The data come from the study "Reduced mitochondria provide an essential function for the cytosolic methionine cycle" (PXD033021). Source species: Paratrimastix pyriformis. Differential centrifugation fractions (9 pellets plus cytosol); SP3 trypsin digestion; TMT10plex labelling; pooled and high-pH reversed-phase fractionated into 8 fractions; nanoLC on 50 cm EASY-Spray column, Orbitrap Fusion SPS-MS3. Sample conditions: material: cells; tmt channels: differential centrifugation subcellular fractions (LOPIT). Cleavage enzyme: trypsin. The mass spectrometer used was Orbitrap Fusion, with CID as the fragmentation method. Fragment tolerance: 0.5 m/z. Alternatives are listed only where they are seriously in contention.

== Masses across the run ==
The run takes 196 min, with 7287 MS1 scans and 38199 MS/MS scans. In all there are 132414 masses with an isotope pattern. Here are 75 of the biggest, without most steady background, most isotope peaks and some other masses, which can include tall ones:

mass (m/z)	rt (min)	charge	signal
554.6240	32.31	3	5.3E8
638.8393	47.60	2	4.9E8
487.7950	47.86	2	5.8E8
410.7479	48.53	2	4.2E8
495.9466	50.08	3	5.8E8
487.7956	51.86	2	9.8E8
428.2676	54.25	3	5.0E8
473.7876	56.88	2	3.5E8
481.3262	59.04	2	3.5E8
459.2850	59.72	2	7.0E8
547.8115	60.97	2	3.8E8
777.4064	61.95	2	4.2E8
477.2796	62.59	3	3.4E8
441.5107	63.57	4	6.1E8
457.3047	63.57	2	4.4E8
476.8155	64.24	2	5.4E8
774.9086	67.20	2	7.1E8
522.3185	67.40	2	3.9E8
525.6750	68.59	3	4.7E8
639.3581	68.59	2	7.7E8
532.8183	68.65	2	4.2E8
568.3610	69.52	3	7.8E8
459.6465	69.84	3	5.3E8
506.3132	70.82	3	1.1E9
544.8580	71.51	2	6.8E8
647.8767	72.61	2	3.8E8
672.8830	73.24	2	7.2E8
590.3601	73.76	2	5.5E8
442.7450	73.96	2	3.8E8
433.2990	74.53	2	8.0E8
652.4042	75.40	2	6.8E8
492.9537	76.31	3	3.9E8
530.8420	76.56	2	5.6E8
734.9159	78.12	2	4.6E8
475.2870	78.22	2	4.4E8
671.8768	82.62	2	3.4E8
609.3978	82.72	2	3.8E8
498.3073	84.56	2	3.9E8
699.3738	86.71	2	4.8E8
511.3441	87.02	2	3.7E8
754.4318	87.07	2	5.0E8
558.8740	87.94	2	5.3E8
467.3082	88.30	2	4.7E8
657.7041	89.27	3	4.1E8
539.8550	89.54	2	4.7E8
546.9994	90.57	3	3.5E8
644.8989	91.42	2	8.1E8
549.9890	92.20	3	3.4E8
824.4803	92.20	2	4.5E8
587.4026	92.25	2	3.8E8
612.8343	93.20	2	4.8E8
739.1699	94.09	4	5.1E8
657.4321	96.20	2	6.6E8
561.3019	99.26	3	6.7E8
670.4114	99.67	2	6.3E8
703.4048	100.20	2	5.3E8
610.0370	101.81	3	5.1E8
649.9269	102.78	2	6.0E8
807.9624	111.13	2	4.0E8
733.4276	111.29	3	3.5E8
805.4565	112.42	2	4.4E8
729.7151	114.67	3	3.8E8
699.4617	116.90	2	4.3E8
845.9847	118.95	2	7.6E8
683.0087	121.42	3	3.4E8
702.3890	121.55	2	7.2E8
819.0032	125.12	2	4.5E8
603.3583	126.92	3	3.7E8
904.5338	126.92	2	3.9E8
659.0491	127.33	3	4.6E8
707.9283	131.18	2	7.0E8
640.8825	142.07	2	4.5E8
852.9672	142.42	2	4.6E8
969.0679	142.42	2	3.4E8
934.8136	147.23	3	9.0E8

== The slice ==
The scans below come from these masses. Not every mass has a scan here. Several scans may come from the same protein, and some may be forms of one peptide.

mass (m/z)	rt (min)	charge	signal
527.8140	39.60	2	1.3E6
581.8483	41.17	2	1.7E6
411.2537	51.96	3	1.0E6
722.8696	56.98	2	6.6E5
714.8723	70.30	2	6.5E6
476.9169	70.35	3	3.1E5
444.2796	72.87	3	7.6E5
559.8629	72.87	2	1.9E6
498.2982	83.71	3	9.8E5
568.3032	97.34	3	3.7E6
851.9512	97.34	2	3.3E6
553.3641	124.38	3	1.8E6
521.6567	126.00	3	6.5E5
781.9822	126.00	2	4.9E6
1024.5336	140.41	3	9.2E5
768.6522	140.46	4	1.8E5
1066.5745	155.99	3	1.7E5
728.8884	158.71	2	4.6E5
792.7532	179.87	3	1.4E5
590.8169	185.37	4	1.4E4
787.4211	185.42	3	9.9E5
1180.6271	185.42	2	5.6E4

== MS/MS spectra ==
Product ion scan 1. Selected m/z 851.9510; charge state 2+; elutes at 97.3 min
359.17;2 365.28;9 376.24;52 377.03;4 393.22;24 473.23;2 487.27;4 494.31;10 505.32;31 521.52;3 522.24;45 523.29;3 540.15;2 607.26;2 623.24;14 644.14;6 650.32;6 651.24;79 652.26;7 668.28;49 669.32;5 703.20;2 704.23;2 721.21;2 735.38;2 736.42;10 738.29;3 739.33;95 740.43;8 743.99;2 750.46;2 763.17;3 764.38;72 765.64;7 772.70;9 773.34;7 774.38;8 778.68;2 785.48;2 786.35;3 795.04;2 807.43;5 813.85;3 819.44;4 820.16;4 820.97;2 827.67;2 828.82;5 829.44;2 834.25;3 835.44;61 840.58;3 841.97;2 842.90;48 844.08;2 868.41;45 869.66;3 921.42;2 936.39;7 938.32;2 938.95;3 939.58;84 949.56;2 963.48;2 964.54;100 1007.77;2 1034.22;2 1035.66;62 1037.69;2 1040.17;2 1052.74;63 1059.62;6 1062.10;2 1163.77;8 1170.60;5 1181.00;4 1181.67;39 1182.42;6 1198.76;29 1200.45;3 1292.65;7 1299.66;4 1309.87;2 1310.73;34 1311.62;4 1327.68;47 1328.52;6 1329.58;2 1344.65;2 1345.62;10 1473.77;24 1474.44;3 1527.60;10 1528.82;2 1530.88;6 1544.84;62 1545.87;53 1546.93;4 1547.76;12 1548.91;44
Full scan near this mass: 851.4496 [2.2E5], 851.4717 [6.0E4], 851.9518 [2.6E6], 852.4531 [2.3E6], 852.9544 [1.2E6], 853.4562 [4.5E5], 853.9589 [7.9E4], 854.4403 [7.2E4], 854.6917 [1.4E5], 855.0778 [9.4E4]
Peak assignments: y1 at 376.24; y2 at 505.32; y3 at 668.28; y4 at 739.33; y5 at 868.41; y6 at 939.58; y7 at 1052.74; y8 at 1181.67; y9 at 1310.73; b1 at 393.22; b2 at 522.24; b3 at 651.24; b4 at 764.38; b5 at 835.44; b6 at 964.54; b7 at 1035.66; b8 at 1198.76; b9 at 1327.68; y2-H2O at 487.27; y3-H2O at 650.32; y6-H2O at 921.42; y9-H2O at 1292.65; a1 at 365.28; a2 at 494.31; a3 at 623.24; a4 at 736.42; a5 at 807.43; a8 at 1170.60; a9 at 1299.66; prec-H2O++ at 842.90; b2 isotope at 523.29; b3 isotope at 652.26; y3 isotope at 669.32; y4 isotope at 740.43; y9 isotope at 1311.62; b9 isotope at 1328.52
Call: [TMT6plex]-YEELAEAYEK[TMT6plex] (near certain, 99%)
From: Lysophospholipid acyltransferase LPEAT1 (PAPYR_812, A0ABQ8UUJ0)

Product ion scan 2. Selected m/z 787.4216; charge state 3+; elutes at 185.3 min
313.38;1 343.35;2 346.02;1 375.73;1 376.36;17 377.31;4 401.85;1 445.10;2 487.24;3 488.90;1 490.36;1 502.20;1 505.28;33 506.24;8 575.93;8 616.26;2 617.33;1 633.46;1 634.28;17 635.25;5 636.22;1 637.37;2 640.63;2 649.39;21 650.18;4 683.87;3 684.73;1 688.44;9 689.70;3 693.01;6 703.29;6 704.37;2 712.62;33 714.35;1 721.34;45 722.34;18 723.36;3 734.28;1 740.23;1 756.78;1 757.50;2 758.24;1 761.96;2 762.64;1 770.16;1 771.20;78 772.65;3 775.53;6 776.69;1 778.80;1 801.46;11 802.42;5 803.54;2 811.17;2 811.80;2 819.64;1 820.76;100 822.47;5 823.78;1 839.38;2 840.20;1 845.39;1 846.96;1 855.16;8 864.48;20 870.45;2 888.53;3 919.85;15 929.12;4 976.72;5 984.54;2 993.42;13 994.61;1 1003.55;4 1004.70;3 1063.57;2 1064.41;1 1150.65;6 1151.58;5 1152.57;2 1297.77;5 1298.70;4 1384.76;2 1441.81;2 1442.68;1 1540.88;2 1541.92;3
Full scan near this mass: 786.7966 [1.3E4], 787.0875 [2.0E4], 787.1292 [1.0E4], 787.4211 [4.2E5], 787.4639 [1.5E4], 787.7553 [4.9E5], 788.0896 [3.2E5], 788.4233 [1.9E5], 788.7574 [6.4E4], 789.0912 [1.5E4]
Peak assignments: y1 at 376.36; y2 at 505.28; y3 at 634.28; y4 at 721.34; y7 at 976.72; b4 at 688.44; b5 at 801.46; b6 at 888.53; b7 at 1003.55; b8 at 1150.65; b8++ at 575.93; b9 at 1297.77; b9++ at 649.39; b10++ at 693.01; b11 at 1441.81; b12 at 1540.88; b12++ at 771.20; b13++ at 820.76; b16++ at 993.42; b10-H2O++ at 683.87; b11-H2O++ at 712.62; b12-H2O++ at 761.96; b14-H2O++ at 855.16; b15-H2O++ or y6 at 919.85; y1 isotope at 377.31; y2 isotope at 506.24; y3 isotope at 635.25; y4 isotope at 722.34; b7 isotope at 1004.70; b8 isotope at 1151.58; b9 isotope at 1298.70; b11 isotope at 1442.68
Call: [TMT6plex]-LDMVLSDFFSGVVSEEK[TMT6plex] (near certain, 99%)
From: Adaptor protein complex 3 (AP-3) (PAPYR_9613, A0ABQ8UDL5)

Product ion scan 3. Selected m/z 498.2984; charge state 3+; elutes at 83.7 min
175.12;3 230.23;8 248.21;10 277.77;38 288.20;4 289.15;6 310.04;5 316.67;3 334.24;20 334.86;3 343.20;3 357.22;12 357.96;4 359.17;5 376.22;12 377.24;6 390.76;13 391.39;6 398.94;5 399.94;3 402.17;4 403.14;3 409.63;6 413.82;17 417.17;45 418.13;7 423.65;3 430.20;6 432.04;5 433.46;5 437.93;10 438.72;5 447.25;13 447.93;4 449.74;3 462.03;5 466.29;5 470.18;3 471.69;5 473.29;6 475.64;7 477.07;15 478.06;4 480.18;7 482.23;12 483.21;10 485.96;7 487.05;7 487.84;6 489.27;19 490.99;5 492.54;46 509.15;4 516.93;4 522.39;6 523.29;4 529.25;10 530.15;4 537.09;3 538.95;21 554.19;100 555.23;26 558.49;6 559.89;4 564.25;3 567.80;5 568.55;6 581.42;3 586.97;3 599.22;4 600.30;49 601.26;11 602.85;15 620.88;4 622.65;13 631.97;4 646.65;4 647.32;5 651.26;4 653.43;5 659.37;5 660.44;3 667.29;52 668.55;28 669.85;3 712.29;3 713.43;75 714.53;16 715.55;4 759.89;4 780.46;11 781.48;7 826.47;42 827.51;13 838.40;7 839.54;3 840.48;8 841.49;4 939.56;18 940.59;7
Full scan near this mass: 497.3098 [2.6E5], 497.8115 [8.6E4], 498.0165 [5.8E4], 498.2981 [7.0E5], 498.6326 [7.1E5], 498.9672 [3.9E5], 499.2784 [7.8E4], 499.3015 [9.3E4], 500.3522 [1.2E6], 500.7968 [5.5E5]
Peak assignments: y1 at 175.12; y2 at 289.15; y3 at 417.17; y4 at 554.19; y4++ at 277.77; y5 at 667.29; y5++ at 334.24; y6 at 780.46; y6++ at 390.76; y7++ at 447.25; y10++ at 567.80; b1 at 359.17; b2 at 430.20; b3 at 529.25; b4 at 600.30; b5 at 713.43; b5++ at 357.22; b6 at 826.47; b6++ at 413.82; b7 at 939.56; b8++ at 538.95; b9++ at 602.85; a2 at 402.17; prec-H2O+++ at 492.54; y3 isotope at 418.13; b3 isotope at 530.15; y4 isotope at 555.23; b4 isotope at 601.26; b5 isotope at 714.53; y6 isotope at 781.48; b6 isotope at 827.51; b7 isotope at 940.59
Call: [TMT6plex]-EAVALLLHQNR (near certain, 99%)
From: Methyltransferase FkbM domain-containing protein (PAPYR_5909, A0ABQ8ULJ6)

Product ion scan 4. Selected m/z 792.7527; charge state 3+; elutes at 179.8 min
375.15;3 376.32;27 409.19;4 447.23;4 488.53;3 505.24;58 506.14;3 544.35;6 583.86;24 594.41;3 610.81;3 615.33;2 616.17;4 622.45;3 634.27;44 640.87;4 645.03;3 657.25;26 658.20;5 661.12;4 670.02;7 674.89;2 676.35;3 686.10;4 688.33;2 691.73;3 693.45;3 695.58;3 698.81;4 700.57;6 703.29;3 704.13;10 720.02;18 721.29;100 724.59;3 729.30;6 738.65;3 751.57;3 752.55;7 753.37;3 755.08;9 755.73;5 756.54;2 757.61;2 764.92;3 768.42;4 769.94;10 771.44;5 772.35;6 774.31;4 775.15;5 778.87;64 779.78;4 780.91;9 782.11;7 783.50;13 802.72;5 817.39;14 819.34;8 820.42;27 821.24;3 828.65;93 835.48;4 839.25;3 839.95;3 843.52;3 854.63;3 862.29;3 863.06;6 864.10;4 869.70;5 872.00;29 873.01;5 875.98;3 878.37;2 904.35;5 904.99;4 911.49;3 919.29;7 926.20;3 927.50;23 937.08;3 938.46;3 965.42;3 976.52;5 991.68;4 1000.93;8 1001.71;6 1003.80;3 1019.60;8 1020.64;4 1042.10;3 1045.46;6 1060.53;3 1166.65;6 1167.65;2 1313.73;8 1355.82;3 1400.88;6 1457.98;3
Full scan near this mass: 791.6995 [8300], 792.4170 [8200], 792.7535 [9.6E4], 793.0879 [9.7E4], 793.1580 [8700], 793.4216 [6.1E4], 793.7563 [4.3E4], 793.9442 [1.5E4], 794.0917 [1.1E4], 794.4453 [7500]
Against scan 2, this peptide measures about 15.99 Da heavier. Recurring here: scan 2's y1, y2, y3, y4 and y7. Shifted by that mass: that scan's b4 to 704.13, b5 to 817.39, b6 to 904.35, b7 to 1019.60, b8 to 1166.65.
Peak assignments: y1 at 376.32; y2 at 505.24; y3 at 634.27; y4 at 721.29; y5 at 820.42; y7 at 976.52; b4 at 704.13; b5 at 817.39; b6 at 904.35; b7 at 1019.60; b8 at 1166.65; b8++ at 583.86; b9 at 1313.73; b9++ at 657.25; b12++ at 778.87; b13++ at 828.65; b14++ at 872.00; b16++ at 1000.93; b12-H2O++ at 769.94; b15-H2O++ at 927.50; y2 isotope at 506.14; y5 isotope at 821.24; b7 isotope at 1020.64; b8 isotope at 1167.65
Call: [TMT6plex]-LDM[Oxidation]VLSDFFSGVVSEEK[TMT6plex] (near certain, 99%)
From: Adaptor protein complex 3 (AP-3) (PAPYR_9613, A0ABQ8UDL5)

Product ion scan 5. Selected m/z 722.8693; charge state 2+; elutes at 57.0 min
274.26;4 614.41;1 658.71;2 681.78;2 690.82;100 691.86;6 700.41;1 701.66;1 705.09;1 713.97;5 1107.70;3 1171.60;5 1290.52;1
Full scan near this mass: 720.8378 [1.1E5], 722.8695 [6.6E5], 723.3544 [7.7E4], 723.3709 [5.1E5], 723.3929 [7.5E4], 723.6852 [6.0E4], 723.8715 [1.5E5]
Peak assignments: y2 at 274.26; b9 at 1171.60; prec-H2O++ at 713.97
Call: [TMT6plex]-TM[Oxidation]SYAGSVEVR (toss-up, 60%)
From: Adaptor protein complex 3 (AP-3) (PAPYR_9613, A0ABQ8UDL5), if the peptide is right

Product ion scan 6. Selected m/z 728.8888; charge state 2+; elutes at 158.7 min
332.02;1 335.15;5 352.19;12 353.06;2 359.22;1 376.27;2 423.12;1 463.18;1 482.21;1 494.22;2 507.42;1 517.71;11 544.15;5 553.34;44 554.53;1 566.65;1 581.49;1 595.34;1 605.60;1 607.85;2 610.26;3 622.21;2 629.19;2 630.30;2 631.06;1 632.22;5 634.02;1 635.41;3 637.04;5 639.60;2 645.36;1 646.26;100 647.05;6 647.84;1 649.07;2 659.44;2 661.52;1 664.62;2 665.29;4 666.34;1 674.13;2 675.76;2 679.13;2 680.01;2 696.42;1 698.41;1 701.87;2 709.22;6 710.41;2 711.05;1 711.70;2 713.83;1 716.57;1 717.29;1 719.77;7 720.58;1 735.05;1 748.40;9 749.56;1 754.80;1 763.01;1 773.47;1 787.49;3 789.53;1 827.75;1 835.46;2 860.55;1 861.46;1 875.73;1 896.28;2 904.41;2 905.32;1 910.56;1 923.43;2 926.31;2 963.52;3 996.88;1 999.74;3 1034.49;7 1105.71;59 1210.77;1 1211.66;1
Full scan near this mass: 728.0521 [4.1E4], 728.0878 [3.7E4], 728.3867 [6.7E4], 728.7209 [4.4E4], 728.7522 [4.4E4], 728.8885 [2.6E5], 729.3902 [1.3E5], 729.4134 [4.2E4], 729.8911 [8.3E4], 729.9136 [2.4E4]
Peak assignments: y2 at 352.19; y6 at 709.22; b3 at 635.41; b4 at 748.40; b6 at 963.52; b7 at 1034.49; b8 at 1105.71; y2-NH3 at 335.15; y2 isotope at 353.06; y6 isotope at 710.41; b4 isotope at 749.56
Call: [TMT6plex]-ELYISQAAWF (near certain, 99%)
From: Phospholipase B-like (PAPYR_3662, A0ABQ8UPQ3)

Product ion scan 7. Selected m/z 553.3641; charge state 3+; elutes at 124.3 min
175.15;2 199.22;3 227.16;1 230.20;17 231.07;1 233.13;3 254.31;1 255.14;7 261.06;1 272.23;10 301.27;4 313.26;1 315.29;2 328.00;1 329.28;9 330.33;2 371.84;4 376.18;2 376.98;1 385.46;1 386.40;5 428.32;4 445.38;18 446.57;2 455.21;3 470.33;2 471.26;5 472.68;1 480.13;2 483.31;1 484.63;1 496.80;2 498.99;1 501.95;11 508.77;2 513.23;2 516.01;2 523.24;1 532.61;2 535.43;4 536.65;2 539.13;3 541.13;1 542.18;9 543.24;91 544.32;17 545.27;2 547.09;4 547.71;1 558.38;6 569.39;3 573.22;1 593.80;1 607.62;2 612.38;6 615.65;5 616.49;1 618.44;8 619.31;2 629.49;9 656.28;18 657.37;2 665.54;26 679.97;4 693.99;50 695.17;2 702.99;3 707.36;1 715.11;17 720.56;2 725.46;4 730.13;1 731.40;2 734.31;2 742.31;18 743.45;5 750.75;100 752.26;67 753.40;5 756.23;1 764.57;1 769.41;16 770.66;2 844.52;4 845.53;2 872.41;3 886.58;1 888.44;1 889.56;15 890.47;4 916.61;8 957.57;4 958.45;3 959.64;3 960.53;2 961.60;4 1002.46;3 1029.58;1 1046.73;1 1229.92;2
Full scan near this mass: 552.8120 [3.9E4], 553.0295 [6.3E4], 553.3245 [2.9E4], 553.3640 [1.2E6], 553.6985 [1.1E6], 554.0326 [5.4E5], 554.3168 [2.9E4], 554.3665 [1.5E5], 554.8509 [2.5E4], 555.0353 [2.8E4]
Peak assignments: y1 at 175.15; y2 at 272.23; y3 at 629.49; y4++ at 371.84; y5 at 889.56; y5++ at 445.38; y6++ at 501.95; y7++ at 558.38; y9++ at 665.54; b1 at 329.28; b2 at 428.32; b3 at 543.24; b4 at 656.28; b5 at 769.41; b6 at 916.61; b8++ at 693.99; y2-NH3 at 255.14; y3-NH3 at 612.38; y4-NH3 at 725.46; a1 at 301.27; y4 or b9++ at 742.31; b3 isotope at 544.32; b4 isotope at 657.37; y5 isotope at 890.47
Call: [TMT6plex]-VVDLLFIK[TMT6plex]PR (near certain, 99%)
From: Methyltransferase FkbM domain-containing protein (PAPYR_5909, A0ABQ8ULJ6)

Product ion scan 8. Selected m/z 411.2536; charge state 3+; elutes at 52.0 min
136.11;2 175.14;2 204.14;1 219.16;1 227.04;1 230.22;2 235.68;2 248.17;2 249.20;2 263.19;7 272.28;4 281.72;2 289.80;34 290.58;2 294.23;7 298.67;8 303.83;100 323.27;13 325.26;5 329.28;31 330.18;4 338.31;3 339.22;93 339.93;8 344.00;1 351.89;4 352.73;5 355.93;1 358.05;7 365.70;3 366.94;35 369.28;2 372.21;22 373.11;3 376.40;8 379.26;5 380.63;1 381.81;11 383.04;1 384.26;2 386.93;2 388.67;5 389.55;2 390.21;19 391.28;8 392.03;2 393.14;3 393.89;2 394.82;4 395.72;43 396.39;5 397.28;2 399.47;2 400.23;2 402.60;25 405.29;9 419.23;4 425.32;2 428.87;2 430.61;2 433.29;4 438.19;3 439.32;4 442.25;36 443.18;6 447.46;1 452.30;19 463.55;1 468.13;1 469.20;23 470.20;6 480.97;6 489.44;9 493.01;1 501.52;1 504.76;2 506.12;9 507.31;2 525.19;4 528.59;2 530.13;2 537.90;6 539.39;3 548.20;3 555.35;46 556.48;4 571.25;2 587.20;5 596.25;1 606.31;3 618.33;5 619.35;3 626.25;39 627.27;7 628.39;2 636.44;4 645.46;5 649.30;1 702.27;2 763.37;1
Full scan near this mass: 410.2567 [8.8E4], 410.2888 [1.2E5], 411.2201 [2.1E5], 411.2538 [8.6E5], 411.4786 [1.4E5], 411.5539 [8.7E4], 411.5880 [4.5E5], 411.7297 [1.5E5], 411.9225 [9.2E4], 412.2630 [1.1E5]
Peak assignments: y1 at 175.14; y3 at 329.28; y4 at 442.25; y5 at 555.35; y6 at 626.25; b2 at 372.21; b3 at 469.20; b4 at 606.31; b4++ at 303.83; b5++ at 339.22; b6++ at 395.72; b7++ at 452.30; prec-H2O+++ at 405.29; b2 isotope at 373.11; y4 isotope at 443.18; b3 isotope at 470.20; y5 isotope at 556.48; y6 isotope at 627.27
Call: [TMT6plex]-AAPHALLGPR (near certain, 99%)
From: Uncharacterized protein (PAPYR_4780, A0ABQ8ULD0)

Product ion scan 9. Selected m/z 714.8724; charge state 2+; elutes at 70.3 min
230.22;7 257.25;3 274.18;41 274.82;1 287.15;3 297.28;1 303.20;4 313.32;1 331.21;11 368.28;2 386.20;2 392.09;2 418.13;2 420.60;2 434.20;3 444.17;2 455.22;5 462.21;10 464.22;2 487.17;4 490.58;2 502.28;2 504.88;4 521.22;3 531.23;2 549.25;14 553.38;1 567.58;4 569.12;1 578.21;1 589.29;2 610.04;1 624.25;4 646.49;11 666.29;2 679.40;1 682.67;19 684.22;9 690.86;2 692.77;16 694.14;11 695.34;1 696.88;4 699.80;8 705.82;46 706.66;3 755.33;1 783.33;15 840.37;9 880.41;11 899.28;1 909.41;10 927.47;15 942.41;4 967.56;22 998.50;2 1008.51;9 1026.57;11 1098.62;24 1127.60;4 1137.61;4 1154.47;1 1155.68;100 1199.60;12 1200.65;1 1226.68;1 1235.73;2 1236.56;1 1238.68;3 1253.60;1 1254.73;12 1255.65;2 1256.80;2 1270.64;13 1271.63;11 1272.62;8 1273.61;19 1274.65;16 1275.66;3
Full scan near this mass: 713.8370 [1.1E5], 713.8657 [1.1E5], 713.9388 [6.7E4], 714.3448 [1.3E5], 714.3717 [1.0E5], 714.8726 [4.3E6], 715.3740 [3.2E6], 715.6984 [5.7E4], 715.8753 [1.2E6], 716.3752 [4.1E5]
Peak assignments: y2 at 274.18; y6 at 646.49; y8 at 880.41; y9 at 967.56; y10 at 1098.62; b1 at 331.21; b2 at 462.21; b3 at 549.25; b5 at 783.33; b6 at 840.37; b7 at 927.47; b8 at 1026.57; b9 at 1155.68; b10 at 1254.73; y2-NH3 at 257.25; b2-H2O at 444.17; b3-H2O at 531.23; b7-H2O at 909.41; b8-H2O at 1008.51; b9-H2O at 1137.61; a1 at 303.20; a2 at 434.20; a3 at 521.22; a4 at 684.22; a8 at 998.50; a9 at 1127.60; prec-H2O++ at 705.82; b10 isotope at 1255.65
Call: [TMT6plex]-TMSYAGSVEVR (near certain, 99%)
From: Adaptor protein complex 3 (AP-3) (PAPYR_9613, A0ABQ8UDL5)

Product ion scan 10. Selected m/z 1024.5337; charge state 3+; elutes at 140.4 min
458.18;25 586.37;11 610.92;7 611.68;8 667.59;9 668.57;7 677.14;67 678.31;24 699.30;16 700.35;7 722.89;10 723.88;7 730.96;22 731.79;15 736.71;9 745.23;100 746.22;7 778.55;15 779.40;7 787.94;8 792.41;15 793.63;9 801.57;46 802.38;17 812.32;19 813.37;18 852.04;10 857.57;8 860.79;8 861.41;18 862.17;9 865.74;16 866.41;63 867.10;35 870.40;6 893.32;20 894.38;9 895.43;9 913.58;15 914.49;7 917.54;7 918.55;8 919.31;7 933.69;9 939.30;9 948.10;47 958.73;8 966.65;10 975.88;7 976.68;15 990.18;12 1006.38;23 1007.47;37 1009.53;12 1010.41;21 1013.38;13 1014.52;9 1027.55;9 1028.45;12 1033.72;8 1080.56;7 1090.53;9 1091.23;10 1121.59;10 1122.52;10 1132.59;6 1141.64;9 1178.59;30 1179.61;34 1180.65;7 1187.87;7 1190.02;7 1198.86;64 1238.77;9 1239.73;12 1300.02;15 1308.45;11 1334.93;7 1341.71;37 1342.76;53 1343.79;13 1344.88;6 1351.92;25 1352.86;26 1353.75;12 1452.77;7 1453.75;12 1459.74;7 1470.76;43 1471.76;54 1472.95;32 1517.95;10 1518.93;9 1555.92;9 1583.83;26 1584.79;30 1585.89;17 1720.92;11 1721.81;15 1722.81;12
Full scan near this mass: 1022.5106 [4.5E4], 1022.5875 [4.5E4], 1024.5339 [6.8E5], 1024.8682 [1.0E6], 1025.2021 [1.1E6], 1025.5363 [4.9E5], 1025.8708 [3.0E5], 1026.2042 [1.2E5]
Peak assignments: y6 at 677.14; y8 at 893.32; y9 at 1006.38; y10 at 1121.59; y11 at 1178.59; y12 at 1341.71; y13 at 1470.76; y14 at 1583.83; y15 at 1720.92; y15++ at 860.79; y16++ at 917.54; b2 at 458.18; b3 at 586.37; b4 at 699.30; b6 at 913.58; b7 at 1027.55; b9 at 1238.77; b10 at 1351.92; b11++ at 745.23; b12++ at 801.57; b13++ at 866.41; b16++ at 1033.72; b17++ at 1090.53; y13-H2O at 1452.77; b7-H2O at 1009.53; b11-NH3 at 1471.76; y7 or y14++ at 792.41; y6 isotope at 678.31; b4 isotope at 700.35; y8 isotope at 894.38; b6 isotope at 914.49; b10 isotope at 1352.86; b11-NH3 isotope at 1472.95; y14 isotope at 1584.79
Call: [TMT6plex]-LDQLLTNPNLHLEYGDLTDSSNLTR (near certain, 99%)
From: GDP-mannose 4,6-dehydratase (PAPYR_3351, A0ABQ8US38)

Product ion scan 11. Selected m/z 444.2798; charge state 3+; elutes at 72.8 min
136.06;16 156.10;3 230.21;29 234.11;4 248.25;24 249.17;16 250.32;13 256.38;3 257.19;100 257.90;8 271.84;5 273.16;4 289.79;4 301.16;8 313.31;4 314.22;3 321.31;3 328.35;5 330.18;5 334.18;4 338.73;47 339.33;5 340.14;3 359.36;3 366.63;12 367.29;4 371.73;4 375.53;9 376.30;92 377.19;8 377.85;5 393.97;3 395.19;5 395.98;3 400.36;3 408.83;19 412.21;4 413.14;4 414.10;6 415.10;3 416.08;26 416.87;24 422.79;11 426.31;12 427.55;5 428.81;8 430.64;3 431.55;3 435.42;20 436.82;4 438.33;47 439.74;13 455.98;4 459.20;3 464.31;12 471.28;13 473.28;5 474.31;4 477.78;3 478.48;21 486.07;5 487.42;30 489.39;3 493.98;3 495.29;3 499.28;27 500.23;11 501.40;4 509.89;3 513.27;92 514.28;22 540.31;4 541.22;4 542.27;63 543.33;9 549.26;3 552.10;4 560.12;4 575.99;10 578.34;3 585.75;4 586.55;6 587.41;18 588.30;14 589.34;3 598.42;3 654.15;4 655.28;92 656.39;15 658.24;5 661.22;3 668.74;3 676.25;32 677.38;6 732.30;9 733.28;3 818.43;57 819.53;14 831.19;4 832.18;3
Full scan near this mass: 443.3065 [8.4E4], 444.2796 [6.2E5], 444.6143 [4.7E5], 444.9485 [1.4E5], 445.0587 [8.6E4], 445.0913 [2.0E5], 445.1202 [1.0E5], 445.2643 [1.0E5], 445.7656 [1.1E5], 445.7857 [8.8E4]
Peak assignments: y1 at 376.30; y2 at 513.27; y2++ at 257.19; y3 at 676.25; y3++ at 338.73; b2 at 471.28; b3 at 542.27; b4 at 655.28; b5 at 818.43; b6++ at 478.48; prec-H2O+++ at 438.33; immonium Y at 136.06; y1 isotope at 377.19; b3 isotope at 543.33; b4 isotope at 656.39; y3 isotope at 677.38; b5 isotope at 819.53
Call: [TMT6plex]-LQALYHK[TMT6plex] (near certain, 99%)
From: G2/mitotic-specific cyclin-B (PAPYR_7834, A0ABQ8UJ19)

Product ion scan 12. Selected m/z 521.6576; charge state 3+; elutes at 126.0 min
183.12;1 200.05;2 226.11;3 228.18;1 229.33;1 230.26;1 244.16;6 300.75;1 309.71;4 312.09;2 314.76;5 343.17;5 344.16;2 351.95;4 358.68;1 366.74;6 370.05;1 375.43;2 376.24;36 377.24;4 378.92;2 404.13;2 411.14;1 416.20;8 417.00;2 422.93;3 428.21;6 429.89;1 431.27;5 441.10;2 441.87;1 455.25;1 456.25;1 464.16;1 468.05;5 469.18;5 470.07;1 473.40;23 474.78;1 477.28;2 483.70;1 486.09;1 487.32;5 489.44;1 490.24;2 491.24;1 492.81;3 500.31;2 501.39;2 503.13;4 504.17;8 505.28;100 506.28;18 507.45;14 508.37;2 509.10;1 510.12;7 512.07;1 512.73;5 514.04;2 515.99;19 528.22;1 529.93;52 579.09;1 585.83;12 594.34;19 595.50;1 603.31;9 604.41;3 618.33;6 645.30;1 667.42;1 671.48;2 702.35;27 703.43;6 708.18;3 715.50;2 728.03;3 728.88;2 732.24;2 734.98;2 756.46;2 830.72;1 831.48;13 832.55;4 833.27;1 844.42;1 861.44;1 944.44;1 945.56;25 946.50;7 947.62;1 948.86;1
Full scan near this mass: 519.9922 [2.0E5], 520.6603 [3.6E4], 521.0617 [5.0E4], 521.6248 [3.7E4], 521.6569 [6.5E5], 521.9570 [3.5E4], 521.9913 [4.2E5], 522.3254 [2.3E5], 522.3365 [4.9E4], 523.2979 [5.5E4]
Peak assignments: y1 at 376.24; y2 at 505.28; y3 at 618.33; y3++ at 309.71; y4++ at 366.74; y5++ at 431.27; b1 at 343.17; b2 at 490.24; b3 at 603.31; b4 at 702.35; b5 at 831.48; b5++ at 416.20; b6 at 945.56; b6++ at 473.40; b7++ at 529.93; b8++ at 594.34; y2-H2O at 487.32; b8-H2O++ or b8-NH3++ at 585.83; prec-H2O+++ at 515.99; y1 isotope at 377.24; y2 isotope at 506.28; b3 isotope at 604.41; b4 isotope at 703.43; b5 isotope at 832.55; b6 isotope at 946.50
Call: [TMT6plex]-LFLVENIEK[TMT6plex] (near certain, 99%)
From: Phospholipase B-like (PAPYR_3662, A0ABQ8UPQ3)

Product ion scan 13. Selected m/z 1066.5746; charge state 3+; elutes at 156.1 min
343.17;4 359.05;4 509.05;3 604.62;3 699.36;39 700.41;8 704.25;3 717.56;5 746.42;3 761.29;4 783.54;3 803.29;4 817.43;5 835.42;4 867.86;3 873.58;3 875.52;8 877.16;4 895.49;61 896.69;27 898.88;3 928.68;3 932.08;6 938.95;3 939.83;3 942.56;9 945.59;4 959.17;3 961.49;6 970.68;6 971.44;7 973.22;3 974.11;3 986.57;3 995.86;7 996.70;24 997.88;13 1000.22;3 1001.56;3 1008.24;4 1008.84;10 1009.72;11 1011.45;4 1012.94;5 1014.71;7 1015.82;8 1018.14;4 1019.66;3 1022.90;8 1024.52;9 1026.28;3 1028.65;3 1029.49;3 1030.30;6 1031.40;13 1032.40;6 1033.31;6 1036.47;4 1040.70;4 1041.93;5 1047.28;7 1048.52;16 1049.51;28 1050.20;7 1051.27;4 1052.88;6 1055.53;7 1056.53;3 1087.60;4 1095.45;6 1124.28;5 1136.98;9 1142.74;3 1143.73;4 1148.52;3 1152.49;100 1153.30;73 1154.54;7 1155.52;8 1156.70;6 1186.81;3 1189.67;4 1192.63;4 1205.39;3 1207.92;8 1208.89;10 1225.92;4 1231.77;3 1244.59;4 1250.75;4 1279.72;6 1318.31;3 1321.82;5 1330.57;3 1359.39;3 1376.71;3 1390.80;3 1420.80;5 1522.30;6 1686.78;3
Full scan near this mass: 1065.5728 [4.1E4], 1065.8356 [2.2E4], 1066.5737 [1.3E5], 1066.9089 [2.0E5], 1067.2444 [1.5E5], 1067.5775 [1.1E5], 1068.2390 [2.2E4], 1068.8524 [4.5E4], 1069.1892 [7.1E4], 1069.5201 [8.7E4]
Peak assignments: y6 at 699.36; y8 at 895.49; y9 at 1008.84; y10 at 1136.98; y11 at 1207.92; y18++ at 1026.28; b18++ at 1152.49; b7-NH3 at 1015.82; y6 isotope at 700.41; y8 isotope at 896.69
Call: [TMT6plex]-LYPLTQSDLEMQTQIAQLPVPNELAR (very likely, 90%)
From: Translation initiation factor eIF2B subunit alpha (PAPYR_1308, A0ABQ8USM2)

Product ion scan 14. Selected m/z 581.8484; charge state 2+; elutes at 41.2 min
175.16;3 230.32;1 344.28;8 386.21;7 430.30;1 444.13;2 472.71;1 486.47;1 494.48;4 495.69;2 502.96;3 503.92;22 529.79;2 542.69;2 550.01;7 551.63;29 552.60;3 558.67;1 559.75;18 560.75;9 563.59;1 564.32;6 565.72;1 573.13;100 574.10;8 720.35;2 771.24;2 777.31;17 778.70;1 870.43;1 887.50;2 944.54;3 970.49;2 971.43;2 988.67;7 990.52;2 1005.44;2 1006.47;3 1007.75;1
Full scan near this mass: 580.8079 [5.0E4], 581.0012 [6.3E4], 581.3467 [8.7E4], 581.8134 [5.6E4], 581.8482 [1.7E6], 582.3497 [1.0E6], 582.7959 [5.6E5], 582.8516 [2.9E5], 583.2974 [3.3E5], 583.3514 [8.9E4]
Peak assignments: y1 at 175.16; y7 at 777.31; b1 at 386.21; b6 at 887.50; b7 at 988.67; b7-H2O at 970.49; prec-H2O++ at 573.13
Call: [TMT6plex]-RGPTFVTR (very likely, 95%)
From: GDP-mannose 4,6-dehydratase (PAPYR_3351, A0ABQ8US38)

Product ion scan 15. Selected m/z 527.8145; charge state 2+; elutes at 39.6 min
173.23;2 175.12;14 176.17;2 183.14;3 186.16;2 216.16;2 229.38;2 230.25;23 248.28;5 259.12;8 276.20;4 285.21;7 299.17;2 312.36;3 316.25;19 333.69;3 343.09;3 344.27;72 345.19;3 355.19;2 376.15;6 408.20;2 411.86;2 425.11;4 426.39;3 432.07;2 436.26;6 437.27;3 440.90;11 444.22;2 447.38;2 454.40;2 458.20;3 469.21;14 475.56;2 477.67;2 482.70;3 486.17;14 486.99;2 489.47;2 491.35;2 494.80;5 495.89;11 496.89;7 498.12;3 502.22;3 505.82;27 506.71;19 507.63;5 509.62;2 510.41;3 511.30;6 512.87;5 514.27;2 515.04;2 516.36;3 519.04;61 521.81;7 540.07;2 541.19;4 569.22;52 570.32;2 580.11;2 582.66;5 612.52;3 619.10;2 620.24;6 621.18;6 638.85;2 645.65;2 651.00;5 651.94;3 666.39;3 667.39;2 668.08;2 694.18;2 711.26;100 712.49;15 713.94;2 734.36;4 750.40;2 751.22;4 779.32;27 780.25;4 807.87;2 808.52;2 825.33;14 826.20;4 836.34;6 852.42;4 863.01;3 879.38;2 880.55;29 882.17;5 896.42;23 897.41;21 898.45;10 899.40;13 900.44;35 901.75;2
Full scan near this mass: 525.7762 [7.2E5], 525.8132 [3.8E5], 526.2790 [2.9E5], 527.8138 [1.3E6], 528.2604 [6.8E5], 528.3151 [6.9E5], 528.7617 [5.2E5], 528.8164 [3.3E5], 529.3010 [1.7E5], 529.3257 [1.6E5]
Peak assignments: y1 at 175.12; y2 at 276.20; y4 at 486.17; y6 at 711.26; b1 at 344.27; b3 at 569.22; b4 at 666.39; b5 at 779.32; b6 at 880.55; y4-NH3 at 469.21; a1 at 316.25; a3 at 541.19; prec-H2O++ at 519.04; y4 isotope at 486.99; b3 isotope at 570.32; b5 isotope at 780.25
Call: [TMT6plex]-NPQPITR (likely, 65%)
From: Methyltransferase FkbM domain-containing protein (PAPYR_5909, A0ABQ8ULJ6), if the peptide is right

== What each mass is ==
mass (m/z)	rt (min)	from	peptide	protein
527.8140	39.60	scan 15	[TMT6plex]-NPQPITR (uncertain)	Methyltransferase FkbM domain-containing protein (A0ABQ8ULJ6), if the peptide is right
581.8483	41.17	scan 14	[TMT6plex]-RGPTFVTR	GDP-mannose 4,6-dehydratase (A0ABQ8US38)
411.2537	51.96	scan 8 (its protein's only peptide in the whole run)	[TMT6plex]-AAPHALLGPR	Uncharacterized protein (A0ABQ8ULD0) (rests on one peptide)
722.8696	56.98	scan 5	[TMT6plex]-TM[Oxidation]SYAGSVEVR (uncertain)	Adaptor protein complex 3 (AP-3) (A0ABQ8UDL5), if the peptide is right
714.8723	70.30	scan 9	[TMT6plex]-TMSYAGSVEVR	Adaptor protein complex 3 (AP-3) (A0ABQ8UDL5)
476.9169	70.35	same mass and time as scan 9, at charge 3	[TMT6plex]-TMSYAGSVEVR	Adaptor protein complex 3 (AP-3) (A0ABQ8UDL5)
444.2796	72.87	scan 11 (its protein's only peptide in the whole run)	[TMT6plex]-LQALYHK[TMT6plex]	G2/mitotic-specific cyclin-B (A0ABQ8UJ19) (rests on one peptide)
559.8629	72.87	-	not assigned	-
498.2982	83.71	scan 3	[TMT6plex]-EAVALLLHQNR	Methyltransferase FkbM domain-containing protein (A0ABQ8ULJ6)
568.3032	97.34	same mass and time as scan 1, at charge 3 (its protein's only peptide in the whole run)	[TMT6plex]-YEELAEAYEK[TMT6plex]	Lysophospholipid acyltransferase LPEAT1 (A0ABQ8UUJ0) (rests on one peptide)
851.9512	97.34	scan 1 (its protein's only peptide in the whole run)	[TMT6plex]-YEELAEAYEK[TMT6plex]	Lysophospholipid acyltransferase LPEAT1 (A0ABQ8UUJ0) (rests on one peptide)
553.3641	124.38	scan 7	[TMT6plex]-VVDLLFIK[TMT6plex]PR	Methyltransferase FkbM domain-containing protein (A0ABQ8ULJ6)
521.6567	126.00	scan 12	[TMT6plex]-LFLVENIEK[TMT6plex]	Phospholipase B-like (A0ABQ8UPQ3)
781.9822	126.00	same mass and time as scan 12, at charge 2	[TMT6plex]-LFLVENIEK[TMT6plex]	Phospholipase B-like (A0ABQ8UPQ3)
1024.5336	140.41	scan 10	[TMT6plex]-LDQLLTNPNLHLEYGDLTDSSNLTR	GDP-mannose 4,6-dehydratase (A0ABQ8US38)
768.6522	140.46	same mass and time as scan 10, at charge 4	[TMT6plex]-LDQLLTNPNLHLEYGDLTDSSNLTR	GDP-mannose 4,6-dehydratase (A0ABQ8US38)
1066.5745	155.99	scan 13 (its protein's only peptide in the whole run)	[TMT6plex]-LYPLTQSDLEMQTQIAQLPVPNELAR	Translation initiation factor eIF2B subunit alpha (A0ABQ8USM2) (rests on one peptide)
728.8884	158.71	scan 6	[TMT6plex]-ELYISQAAWF	Phospholipase B-like (A0ABQ8UPQ3)
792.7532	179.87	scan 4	[TMT6plex]-LDM[Oxidation]VLSDFFSGVVSEEK[TMT6plex]	Adaptor protein complex 3 (AP-3) (A0ABQ8UDL5)
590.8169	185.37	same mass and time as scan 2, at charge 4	[TMT6plex]-LDMVLSDFFSGVVSEEK[TMT6plex]	Adaptor protein complex 3 (AP-3) (A0ABQ8UDL5)
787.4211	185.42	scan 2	[TMT6plex]-LDMVLSDFFSGVVSEEK[TMT6plex]	Adaptor protein complex 3 (AP-3) (A0ABQ8UDL5)
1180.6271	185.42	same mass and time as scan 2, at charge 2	[TMT6plex]-LDMVLSDFFSGVVSEEK[TMT6plex]	Adaptor protein complex 3 (AP-3) (A0ABQ8UDL5)

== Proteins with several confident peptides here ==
- Scans 2, 4 and 9: 2 peptides of Adaptor protein complex 3 (AP-3) (PAPYR_9613, A0ABQ8UDL5). These scans cover residues 89-105 and 473-483 of its 484 residues. Scan 5 may belong here too.
- Scans 3 and 7: 2 peptides of Methyltransferase FkbM domain-containing protein (PAPYR_5909, A0ABQ8ULJ6). These scans cover residues 1844-1864 of its 1866 residues. Scan 15 may belong here too.
- Scans 6 and 12: 2 peptides of Phospholipase B-like (PAPYR_3662, A0ABQ8UPQ3). These scans cover residues 123-131 and 220-229 of its 608 residues.
- Scans 10 and 14: 2 peptides of GDP-mannose 4,6-dehydratase (PAPYR_3351, A0ABQ8US38). These scans cover residues 63-87 and 208-215 of its 367 residues.